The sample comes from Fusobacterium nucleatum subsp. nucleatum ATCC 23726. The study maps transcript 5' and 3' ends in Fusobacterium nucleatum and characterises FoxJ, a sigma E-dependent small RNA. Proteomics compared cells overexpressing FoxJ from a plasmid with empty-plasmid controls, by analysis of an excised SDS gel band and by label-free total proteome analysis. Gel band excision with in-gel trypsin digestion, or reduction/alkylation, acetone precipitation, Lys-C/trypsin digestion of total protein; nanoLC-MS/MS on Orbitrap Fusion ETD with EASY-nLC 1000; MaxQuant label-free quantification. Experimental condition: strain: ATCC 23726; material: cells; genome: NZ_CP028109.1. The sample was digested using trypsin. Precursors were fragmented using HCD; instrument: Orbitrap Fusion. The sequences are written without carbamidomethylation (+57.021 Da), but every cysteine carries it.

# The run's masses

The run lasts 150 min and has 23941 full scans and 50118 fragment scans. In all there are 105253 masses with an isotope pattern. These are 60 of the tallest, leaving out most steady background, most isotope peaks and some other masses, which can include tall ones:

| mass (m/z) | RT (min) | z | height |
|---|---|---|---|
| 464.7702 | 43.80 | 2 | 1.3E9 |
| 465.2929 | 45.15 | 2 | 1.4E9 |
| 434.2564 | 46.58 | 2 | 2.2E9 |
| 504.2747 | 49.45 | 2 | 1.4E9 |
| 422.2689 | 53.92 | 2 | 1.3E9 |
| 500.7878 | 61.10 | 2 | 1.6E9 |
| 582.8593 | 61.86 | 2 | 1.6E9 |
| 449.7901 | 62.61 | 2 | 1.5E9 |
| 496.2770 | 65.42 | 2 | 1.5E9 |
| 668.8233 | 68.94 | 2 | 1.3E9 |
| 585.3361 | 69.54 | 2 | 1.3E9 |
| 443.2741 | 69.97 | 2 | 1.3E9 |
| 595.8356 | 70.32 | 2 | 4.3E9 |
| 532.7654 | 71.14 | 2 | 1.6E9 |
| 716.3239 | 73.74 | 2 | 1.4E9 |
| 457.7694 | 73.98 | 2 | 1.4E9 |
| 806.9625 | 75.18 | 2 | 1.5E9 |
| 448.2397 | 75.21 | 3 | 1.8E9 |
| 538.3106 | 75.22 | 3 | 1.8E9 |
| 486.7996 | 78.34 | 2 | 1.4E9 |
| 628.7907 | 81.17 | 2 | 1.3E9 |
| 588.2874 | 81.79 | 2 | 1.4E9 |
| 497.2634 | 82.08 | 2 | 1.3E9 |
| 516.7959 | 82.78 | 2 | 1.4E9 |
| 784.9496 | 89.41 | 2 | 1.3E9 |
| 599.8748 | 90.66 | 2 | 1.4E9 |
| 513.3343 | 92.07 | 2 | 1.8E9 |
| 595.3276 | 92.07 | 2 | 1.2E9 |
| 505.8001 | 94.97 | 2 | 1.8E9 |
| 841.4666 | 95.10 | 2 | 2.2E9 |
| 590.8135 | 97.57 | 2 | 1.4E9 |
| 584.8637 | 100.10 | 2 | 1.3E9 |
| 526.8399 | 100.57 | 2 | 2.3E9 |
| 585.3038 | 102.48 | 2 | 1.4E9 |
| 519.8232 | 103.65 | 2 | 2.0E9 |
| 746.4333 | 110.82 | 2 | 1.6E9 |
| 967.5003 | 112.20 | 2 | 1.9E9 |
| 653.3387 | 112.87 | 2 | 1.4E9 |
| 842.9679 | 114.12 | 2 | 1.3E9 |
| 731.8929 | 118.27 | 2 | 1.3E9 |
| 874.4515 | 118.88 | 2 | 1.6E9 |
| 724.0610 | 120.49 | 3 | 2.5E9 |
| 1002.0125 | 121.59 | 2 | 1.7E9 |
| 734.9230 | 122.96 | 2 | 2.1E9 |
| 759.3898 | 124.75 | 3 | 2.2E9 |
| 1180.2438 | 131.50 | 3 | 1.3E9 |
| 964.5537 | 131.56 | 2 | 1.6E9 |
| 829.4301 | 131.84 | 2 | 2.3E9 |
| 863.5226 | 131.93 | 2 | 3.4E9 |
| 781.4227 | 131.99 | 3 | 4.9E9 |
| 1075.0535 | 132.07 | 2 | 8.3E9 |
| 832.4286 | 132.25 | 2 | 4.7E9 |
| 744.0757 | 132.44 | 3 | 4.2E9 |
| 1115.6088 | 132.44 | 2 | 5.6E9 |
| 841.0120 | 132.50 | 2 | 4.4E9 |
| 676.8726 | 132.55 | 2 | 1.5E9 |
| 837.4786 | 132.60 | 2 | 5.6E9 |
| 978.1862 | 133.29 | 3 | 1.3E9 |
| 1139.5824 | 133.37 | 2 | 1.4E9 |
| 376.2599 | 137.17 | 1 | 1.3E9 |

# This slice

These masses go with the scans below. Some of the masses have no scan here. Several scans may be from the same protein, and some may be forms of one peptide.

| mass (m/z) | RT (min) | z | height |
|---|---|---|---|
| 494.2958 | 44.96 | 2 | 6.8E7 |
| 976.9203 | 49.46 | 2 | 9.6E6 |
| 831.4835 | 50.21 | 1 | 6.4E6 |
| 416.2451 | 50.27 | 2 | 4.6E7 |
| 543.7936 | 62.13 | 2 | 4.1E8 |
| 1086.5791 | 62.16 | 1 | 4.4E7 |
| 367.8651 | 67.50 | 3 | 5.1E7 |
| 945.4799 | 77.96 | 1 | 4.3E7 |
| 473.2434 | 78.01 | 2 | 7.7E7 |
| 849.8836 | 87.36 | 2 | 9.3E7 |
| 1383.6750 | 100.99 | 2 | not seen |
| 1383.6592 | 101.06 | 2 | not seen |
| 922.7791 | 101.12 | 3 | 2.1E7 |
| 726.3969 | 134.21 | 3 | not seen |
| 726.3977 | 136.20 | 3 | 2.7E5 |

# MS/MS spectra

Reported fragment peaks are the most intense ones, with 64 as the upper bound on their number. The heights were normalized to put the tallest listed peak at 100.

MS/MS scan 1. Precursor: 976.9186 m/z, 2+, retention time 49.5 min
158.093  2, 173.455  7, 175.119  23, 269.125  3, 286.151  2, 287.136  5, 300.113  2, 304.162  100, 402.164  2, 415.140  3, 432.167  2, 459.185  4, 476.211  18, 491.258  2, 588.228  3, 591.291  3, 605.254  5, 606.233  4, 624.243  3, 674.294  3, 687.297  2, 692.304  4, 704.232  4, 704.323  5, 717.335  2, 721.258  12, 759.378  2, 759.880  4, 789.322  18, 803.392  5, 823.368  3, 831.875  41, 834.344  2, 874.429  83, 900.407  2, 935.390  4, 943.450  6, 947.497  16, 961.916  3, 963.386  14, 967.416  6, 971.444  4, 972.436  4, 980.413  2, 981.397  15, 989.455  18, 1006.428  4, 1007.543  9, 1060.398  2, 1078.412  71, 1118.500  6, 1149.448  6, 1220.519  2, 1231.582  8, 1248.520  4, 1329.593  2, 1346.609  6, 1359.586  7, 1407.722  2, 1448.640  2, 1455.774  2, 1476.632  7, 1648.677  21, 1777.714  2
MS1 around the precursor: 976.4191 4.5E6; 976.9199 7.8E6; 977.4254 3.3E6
Matched peaks: nothing assigned
Likeliest peptide: unidentified

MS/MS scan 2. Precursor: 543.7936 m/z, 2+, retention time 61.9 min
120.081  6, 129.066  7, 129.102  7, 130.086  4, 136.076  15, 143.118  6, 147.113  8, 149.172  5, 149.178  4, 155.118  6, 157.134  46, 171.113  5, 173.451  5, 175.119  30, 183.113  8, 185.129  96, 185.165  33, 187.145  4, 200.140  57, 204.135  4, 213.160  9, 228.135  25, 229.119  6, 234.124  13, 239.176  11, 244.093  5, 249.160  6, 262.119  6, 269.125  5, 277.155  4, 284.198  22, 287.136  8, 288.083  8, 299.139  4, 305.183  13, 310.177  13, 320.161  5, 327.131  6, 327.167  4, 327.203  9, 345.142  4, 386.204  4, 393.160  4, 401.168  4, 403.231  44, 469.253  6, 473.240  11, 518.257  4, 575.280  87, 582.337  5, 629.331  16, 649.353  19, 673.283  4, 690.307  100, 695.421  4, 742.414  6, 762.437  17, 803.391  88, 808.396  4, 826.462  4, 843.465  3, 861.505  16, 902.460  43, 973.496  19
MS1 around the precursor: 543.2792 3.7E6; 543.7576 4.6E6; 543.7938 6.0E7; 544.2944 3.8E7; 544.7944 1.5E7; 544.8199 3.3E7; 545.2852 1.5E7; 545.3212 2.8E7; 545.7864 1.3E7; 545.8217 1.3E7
Matched peaks: y1 = 175.119, y3 = 403.231, y4 = 518.257, y5 = 575.280, y6 = 690.307, y7 = 803.391, y8 = 902.460, y9 = 973.496, b2 = 185.129, b3 = 284.198, y2-NH3 = 287.136, y3-NH3 = 386.204, y6-NH3 = 673.283, a2 = 157.134, internal AV-CO = 143.118, internal AV = 171.113, internal VI-CO = 185.165, internal VI = 213.160, internal ID = 229.119, internal DGD = 288.083, internal IDGD = 401.168
Likeliest peptide: LAVIDGDVER
Probability correct: 99%

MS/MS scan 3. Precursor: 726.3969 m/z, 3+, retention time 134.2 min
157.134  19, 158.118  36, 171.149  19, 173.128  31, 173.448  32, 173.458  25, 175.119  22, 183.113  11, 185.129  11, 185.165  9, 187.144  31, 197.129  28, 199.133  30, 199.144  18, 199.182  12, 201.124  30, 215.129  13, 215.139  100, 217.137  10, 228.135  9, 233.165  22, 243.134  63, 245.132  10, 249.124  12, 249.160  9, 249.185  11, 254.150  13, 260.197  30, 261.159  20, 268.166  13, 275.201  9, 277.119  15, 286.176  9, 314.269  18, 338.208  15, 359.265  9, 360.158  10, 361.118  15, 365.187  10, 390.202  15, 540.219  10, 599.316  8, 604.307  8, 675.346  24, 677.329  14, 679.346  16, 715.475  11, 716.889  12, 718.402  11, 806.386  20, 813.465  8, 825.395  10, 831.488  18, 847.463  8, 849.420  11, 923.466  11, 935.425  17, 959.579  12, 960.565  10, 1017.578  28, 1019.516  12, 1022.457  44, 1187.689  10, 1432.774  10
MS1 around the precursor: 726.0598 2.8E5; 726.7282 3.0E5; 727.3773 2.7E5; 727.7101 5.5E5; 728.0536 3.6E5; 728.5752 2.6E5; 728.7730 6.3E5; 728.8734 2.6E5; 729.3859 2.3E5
Matched peaks: y2 = 260.197, y3 = 359.265, y6 = 718.402, y7 = 831.488, y8 = 959.579, y10 = 1187.689, y12 = 1432.774, y12²⁺ = 716.889, b2 = 243.134, y5-H2O²⁺ = 286.176, y7-H2O = 813.465, b3-H2O = 338.208, a2 = 215.139, internal MND = 361.118, internal LEF = 390.202
Likeliest peptide: EILEFLMNDLKLETEVLK
Probability correct: 90%

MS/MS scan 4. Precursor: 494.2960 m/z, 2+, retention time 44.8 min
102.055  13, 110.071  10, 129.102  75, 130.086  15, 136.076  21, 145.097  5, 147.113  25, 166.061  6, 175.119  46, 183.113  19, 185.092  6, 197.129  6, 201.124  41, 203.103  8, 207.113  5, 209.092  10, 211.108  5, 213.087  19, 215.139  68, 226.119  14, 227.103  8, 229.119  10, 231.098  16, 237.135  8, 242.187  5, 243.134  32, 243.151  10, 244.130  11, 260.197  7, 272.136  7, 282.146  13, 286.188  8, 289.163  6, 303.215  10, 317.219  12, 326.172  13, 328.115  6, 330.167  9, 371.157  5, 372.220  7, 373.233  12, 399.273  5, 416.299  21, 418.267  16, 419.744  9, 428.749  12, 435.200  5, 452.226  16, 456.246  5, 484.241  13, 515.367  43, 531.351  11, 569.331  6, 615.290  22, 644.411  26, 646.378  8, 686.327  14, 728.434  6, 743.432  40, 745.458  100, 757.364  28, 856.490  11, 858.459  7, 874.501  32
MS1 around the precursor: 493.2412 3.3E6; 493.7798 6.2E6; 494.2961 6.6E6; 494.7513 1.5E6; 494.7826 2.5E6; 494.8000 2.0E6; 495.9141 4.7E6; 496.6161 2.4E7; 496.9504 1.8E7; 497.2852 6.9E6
Matched peaks: y1 = 175.119, y2 = 303.215, y3 = 416.299, y4 = 515.367, y5 = 644.411, y6 = 745.458, y6²⁺ = 373.233, y7 = 874.501, b2 = 243.134, y2-NH3 = 286.188, y3-NH3 = 399.273, y6-NH3 = 728.434, y7-H2O = 856.490, y7-H2O²⁺ = 428.749, b3-H2O = 326.172, a2 = 215.139, internal EV-CO = 201.124, internal ET-CO = 203.103, internal EV-H2O = 211.108, internal ET-H2O = 213.087, internal EV = 229.119, internal ET = 231.098, internal LK = 242.187, internal TEV = 330.167, imm. E = 102.055
Likeliest peptide: LETEVLKR
Probability correct: 99%
Looks chimeric with: KDPDITGIK [z=2] - y1 = 147.113, b2 = 244.130, y2 = 260.197, y3 = 317.219, y4 = 418.267, y5 = 531.351, y6 = 646.378, y7 = 743.432, y8 = 858.459

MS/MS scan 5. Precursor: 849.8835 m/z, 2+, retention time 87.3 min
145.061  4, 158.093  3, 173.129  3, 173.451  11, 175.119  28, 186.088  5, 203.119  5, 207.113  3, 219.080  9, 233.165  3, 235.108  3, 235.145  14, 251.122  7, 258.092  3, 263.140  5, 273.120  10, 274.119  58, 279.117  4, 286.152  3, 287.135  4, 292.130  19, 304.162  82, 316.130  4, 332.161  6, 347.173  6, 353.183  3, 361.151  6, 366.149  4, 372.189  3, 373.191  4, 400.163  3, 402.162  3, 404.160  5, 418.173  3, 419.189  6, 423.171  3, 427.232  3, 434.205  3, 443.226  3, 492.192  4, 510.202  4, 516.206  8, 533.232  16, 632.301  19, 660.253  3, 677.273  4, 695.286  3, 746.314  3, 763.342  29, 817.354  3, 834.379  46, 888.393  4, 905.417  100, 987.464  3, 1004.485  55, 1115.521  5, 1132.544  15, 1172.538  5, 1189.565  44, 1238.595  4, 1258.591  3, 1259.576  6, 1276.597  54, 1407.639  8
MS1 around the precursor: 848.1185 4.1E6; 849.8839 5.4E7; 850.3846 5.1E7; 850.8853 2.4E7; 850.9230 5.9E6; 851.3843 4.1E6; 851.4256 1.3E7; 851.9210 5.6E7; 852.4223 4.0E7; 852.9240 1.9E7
Matched peaks: y1 = 175.119, y2 = 304.162, y3 = 419.189, y4 = 533.232, y5 = 632.301, y6 = 763.342, y7 = 834.379, y8 = 905.417, y9 = 1004.485, y10 = 1132.544, y11 = 1189.565, y12 = 1276.597, y13 = 1407.639, b2 = 145.061, b3 = 292.130, b4 = 423.171, b5 = 510.202, b7 = 695.286, y1-NH3 = 158.093, y2-H2O = 286.152, y2-NH3 = 287.135, y3-NH3 = 402.162, y4-NH3 = 516.206, y6-NH3 = 746.314, y7-NH3 = 817.354, y8-NH3 = 888.393, y9-NH3 = 987.464, y10-NH3 = 1115.521, y11-NH3 = 1172.538, y12-H2O = 1258.591, y12-NH3 = 1259.576, b3-H2O = 274.119, b5-H2O = 492.192, b7-H2O = 677.273, internal GQ = 186.088, internal SF-CO = 207.113, internal MS = 219.080, internal SF = 235.108, internal FM-CO = 251.122, internal SGQ = 273.120, internal FM = 279.117, internal SFM = 366.149, internal SGQV = 372.189, internal VAAM = 373.191, internal MSGQ = 404.160
Likeliest peptide: GSFMSGQVAAMVNDER
Probability correct: 99%

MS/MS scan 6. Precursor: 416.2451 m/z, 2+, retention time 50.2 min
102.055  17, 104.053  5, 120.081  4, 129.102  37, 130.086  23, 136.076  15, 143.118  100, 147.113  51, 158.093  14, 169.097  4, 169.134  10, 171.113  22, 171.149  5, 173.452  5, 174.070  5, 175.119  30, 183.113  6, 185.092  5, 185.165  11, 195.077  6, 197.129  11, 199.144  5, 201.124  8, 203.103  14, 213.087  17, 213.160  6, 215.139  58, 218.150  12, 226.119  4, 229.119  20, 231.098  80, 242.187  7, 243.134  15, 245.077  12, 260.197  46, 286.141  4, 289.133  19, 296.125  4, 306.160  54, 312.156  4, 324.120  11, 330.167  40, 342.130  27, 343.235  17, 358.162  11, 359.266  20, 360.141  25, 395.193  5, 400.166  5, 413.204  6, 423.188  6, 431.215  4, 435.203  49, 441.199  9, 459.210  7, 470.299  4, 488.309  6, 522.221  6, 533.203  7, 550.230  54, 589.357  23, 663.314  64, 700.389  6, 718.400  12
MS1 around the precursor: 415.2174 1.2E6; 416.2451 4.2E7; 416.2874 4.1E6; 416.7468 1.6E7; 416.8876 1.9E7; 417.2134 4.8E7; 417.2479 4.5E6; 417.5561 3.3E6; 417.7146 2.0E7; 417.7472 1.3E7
Relative to scan 4, the neutral mass is about 156.10 Da lighter. Recurring here: that scan's b2. Shifted by that mass: that scan's y2 to 147.113 (y1 here), y3 to 260.197 (y2 here), y4 to 359.266 (y3 here), y5 to 488.309 (y4 here), y6 to 589.357 (y5 here).
Matched peaks: y1 = 147.113, y2 = 260.197, y3 = 359.266, y4 = 488.309, y5 = 589.357, y6 = 718.400, b2 = 243.134, y1-H2O = 129.102, y1-NH3 = 130.086, y2-H2O = 242.187, y4-H2O = 470.299, y6-H2O = 700.389, a2 = 215.139, internal TEV-H2O = 312.156, internal TEV = 330.167, internal ETE-H2O = 342.130, internal ETE = 360.141, internal ETEV = 459.210, imm. E = 102.055
Likeliest peptide: LETEVLK
Probability correct: 99%

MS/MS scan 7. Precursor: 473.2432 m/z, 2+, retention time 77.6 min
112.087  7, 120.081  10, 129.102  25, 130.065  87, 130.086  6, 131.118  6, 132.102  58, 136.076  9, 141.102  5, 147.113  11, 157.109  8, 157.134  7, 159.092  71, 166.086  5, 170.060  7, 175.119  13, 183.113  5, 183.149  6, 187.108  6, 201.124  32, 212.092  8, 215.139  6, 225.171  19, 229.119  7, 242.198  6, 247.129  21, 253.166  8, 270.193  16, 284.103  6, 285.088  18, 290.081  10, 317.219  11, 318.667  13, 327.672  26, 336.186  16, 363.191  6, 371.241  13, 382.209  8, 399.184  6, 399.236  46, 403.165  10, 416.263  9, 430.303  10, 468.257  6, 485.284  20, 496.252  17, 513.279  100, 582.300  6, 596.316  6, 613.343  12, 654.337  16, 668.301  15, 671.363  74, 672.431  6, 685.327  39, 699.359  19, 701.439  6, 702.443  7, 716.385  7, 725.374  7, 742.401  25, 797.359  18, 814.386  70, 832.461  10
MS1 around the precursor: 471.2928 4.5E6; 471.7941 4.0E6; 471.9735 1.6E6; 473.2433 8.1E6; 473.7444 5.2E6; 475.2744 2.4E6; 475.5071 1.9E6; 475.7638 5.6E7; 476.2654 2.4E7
Matched peaks: y1 = 132.102, y2 = 247.129, b2 = 270.193, b3 = 399.236, b4 = 513.279, b5 = 699.359, b6 = 814.386, y2-H2O = 229.119, b2-NH3 = 253.166, b3-NH3 = 382.209, b4-NH3 = 496.252, b6-NH3 = 797.359, b6-NH3²⁺ = 399.184, a2 = 242.198, a3 = 371.241, a4 = 485.284, a5 = 671.363, imm. R-NH3 = 112.087, imm. W = 159.092
Likeliest peptide: RLENWDI
Probability correct: 99%

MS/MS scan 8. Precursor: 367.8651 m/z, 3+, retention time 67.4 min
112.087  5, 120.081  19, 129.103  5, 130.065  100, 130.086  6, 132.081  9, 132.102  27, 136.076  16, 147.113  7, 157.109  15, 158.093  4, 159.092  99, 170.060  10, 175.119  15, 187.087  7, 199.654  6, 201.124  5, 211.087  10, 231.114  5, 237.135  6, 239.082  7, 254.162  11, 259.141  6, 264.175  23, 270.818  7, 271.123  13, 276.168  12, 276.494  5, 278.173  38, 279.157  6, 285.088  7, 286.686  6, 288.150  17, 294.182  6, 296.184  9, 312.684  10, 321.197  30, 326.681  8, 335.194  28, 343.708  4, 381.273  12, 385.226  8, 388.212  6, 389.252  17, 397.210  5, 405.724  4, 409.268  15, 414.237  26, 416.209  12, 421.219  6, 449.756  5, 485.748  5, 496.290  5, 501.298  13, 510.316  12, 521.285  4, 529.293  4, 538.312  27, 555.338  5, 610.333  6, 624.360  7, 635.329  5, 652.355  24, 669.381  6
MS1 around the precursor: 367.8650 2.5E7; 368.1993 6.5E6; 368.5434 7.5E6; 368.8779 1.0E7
Relative to scan 7, the neutral mass is about 156.10 Da heavier. The peaks in common include that scan's y1. Shifted by that mass: that scan's b3 to 555.338 (b4 here), b4 to 669.381 (b5 here).
Matched peaks: y1 = 132.102, b2²⁺ = 157.109, b4 = 555.338, b4²⁺ = 278.173, b5 = 669.381, b5²⁺ = 335.194, b7²⁺ = 485.748, b2-NH3 = 296.184, b3-NH3 = 409.268, b4-NH3 = 538.312, b5-NH3 = 652.355, b5-NH3²⁺ = 326.681, imm. R-NH3 = 112.087, imm. W = 159.092
Likeliest peptide: RRLENWDI
Probability correct: 98%

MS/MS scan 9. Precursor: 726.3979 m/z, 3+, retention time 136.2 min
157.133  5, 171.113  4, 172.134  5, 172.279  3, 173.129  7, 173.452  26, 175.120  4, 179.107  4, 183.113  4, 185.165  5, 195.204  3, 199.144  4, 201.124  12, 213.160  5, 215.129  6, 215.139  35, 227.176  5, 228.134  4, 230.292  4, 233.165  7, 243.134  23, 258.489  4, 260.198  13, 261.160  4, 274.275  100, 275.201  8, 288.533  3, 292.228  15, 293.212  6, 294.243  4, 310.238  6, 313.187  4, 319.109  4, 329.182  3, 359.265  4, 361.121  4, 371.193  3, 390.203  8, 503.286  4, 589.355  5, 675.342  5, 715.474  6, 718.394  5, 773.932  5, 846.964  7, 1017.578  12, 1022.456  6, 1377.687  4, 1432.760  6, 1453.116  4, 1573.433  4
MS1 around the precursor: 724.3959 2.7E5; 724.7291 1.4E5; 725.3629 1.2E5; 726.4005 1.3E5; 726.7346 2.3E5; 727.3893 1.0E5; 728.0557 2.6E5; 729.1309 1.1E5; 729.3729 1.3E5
Same precursor as scan 3, but 2 min later. Shared peaks include scan 3's b2, y2, y3, y6 and y12.
Matched peaks: y2 = 260.198, y3 = 359.265, y5 = 589.355, y6 = 718.394, y12 = 1432.760, y14²⁺ = 846.964, b2 = 243.134, a2 = 215.139, internal LEF = 390.203, internal ILEF = 503.286
Likeliest peptide: EILEFLMNDLKLETEVLK
Probability correct: 90%

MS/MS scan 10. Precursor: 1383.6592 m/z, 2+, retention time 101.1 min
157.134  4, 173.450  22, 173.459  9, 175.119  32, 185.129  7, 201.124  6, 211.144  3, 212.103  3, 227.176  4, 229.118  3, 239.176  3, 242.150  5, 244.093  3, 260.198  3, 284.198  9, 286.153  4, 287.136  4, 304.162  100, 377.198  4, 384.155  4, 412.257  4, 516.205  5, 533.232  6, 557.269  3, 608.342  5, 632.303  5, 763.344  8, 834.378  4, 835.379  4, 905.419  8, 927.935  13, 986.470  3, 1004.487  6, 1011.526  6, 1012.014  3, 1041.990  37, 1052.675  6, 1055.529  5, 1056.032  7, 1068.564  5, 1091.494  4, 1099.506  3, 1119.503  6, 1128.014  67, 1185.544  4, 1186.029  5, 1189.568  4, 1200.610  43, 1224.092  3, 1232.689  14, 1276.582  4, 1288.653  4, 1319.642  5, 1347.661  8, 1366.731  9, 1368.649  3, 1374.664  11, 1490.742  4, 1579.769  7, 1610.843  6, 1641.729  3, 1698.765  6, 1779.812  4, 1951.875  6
Relative to scan 5, this peptide measures about 1067.55 Da heavier. Shared peaks include scan 5's y2, y4, y5, y6, y7, y8, y9 and y11. Shifted by that mass: scan 5's b4 to 1490.742 (b14 here).
Matched peaks: y1 = 175.119, y2 = 304.162, y4 = 533.232, y5 = 632.303, y6 = 763.344, y7 = 834.378, y8 = 905.419, y9 = 1004.487, y11 = 1189.568, y15 = 1641.729, y16 = 1698.765, y17²⁺ = 927.935, y19²⁺ = 1041.990, y20²⁺ = 1099.506, y21²⁺ = 1128.014, y22²⁺ = 1185.544, b2 = 185.129, b3 = 284.198, b10 = 1068.564, b14 = 1490.742, y2-H2O = 286.153, y2-NH3 = 287.136, y4-NH3 = 516.205, y9-H2O = 986.470, y21-NH3²⁺ = 1119.503, a2 = 157.134, precursor-H2O²⁺ = 1374.664, internal ID-CO = 201.124, internal ID = 229.118, internal VAA = 242.150, y7+i = 835.379
Likeliest peptide: LAVIDGDVERGSFMSGQVAAMVNDER
Probability correct: 99%

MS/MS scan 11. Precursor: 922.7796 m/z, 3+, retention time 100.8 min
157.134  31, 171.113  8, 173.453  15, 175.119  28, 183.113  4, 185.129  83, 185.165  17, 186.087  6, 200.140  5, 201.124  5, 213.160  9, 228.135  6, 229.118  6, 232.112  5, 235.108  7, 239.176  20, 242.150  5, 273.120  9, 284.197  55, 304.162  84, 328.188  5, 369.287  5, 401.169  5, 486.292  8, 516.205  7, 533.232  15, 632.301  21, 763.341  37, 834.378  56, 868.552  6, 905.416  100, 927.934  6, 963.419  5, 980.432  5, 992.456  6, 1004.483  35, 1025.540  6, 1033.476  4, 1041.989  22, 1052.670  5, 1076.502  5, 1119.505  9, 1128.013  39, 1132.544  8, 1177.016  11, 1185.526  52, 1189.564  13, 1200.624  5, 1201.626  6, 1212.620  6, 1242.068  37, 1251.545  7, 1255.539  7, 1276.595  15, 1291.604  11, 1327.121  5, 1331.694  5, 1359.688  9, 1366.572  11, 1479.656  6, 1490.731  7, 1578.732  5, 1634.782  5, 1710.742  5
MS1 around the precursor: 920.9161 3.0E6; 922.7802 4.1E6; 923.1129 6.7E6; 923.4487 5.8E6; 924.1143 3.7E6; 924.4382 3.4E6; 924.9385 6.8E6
The same neutral mass as scan 10, at another charge and at about the same time. Shared peaks include scan 10's y7, y8, y9, y11, y17²⁺, y19²⁺, y21²⁺ and y22²⁺.
Matched peaks: y1 = 175.119, y2 = 304.162, y4 = 533.232, y5 = 632.301, y6 = 763.341, y7 = 834.378, y8 = 905.416, y9 = 1004.483, y10 = 1132.544, y11 = 1189.564, y12 = 1276.595, y17²⁺ = 927.934, y18²⁺ = 992.456, y19²⁺ = 1041.989, y21²⁺ = 1128.013, y22²⁺ = 1185.526, y23²⁺ = 1242.068, y24²⁺ = 1291.604, y25²⁺ = 1327.121, b2 = 185.129, b3 = 284.197, b12 = 1212.620, b13 = 1359.688, b14 = 1490.731, b16 = 1634.782, y4-NH3 = 516.205, y19-NH3²⁺ = 1033.476, y21-NH3²⁺ = 1119.505, y22-NH3²⁺ = 1177.016, a2 = 157.134, a13 = 1331.694, internal AV = 171.113, internal VI-CO = 185.165, internal GQ = 186.087, internal QV-CO = 200.140, internal ID-CO = 201.124, internal VI = 213.160, internal QV = 228.135, internal ID = 229.118, internal SF = 235.108, internal VAA = 242.150, internal SGQ = 273.120, internal VID = 328.188, internal IDGD = 401.169
Likeliest peptide: LAVIDGDVERGSFMSGQVAAMVNDER
Probability correct: 99%

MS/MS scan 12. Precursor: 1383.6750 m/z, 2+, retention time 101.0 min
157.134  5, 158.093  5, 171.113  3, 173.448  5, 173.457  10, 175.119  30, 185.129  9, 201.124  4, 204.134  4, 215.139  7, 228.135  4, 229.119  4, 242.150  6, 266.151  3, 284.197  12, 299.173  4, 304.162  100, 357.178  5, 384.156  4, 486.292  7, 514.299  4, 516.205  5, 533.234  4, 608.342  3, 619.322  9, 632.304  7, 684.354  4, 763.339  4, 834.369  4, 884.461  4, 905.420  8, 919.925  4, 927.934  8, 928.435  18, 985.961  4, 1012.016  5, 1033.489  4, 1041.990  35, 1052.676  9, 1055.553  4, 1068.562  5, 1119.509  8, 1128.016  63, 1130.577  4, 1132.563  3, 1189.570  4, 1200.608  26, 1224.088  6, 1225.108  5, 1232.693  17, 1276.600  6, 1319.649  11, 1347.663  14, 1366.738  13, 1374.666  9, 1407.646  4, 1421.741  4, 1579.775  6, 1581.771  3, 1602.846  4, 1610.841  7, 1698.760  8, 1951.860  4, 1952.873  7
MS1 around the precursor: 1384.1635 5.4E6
The same neutral mass as scan 11, in a different charge state and at about the same time. The peaks in common include that scan's y6, y7, y8, y11, y12, y17²⁺, y19²⁺ and y21²⁺.
Matched peaks: y1 = 175.119, y2 = 304.162, y4 = 533.234, y5 = 632.304, y6 = 763.339, y7 = 834.369, y8 = 905.420, y11 = 1189.570, y12 = 1276.600, y13 = 1407.646, y16 = 1698.760, y17²⁺ = 927.934, y19²⁺ = 1041.990, y21²⁺ = 1128.016, b2 = 185.129, b3 = 284.197, b7 = 684.354, b10 = 1068.562, y1-NH3 = 158.093, y4-NH3 = 516.205, y19-NH3²⁺ = 1033.489, y21-NH3²⁺ = 1119.509, a2 = 157.134, precursor-H2O²⁺ = 1374.666, internal AV = 171.113, internal ID-CO = 201.124, internal QV = 228.135, internal ID = 229.119, internal VAA = 242.150, internal QVA = 299.173
Likeliest peptide: LAVIDGDVERGSFMSGQVAAMVNDER
Probability correct: 90%

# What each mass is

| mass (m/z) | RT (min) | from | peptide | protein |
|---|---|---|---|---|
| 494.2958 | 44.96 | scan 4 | LETEVLKR | fabI |
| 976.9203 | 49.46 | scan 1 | unknown | - |
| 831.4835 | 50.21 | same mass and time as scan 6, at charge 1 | LETEVLK | fabI |
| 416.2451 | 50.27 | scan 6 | LETEVLK | fabI |
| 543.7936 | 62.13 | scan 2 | LAVIDGDVER | fabI |
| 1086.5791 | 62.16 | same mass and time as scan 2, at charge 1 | LAVIDGDVER | fabI |
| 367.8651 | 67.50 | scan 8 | RRLENWDI | fabI |
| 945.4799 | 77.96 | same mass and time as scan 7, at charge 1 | RLENWDI | fabI |
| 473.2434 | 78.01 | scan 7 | RLENWDI | fabI |
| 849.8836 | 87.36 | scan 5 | GSFMSGQVAAMVNDER | fabI |
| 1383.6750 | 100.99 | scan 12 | LAVIDGDVERGSFMSGQVAAMVNDER | fabI |
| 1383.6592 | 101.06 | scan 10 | LAVIDGDVERGSFMSGQVAAMVNDER | fabI |
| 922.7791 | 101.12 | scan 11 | LAVIDGDVERGSFMSGQVAAMVNDER | fabI |
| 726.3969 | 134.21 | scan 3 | EILEFLMNDLKLETEVLK | fabI |
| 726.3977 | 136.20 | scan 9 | EILEFLMNDLKLETEVLK | fabI |

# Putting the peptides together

- Scans 2, 3, 4, 5, 6, 7, 8, 9, 10, 11 and 12: 8 peptides of Putative enoyl-[acyl-carrier-protein] reductase II (fabI, D5RC53). These scans cover residues 264-289 and 293-318 of its 318 residues.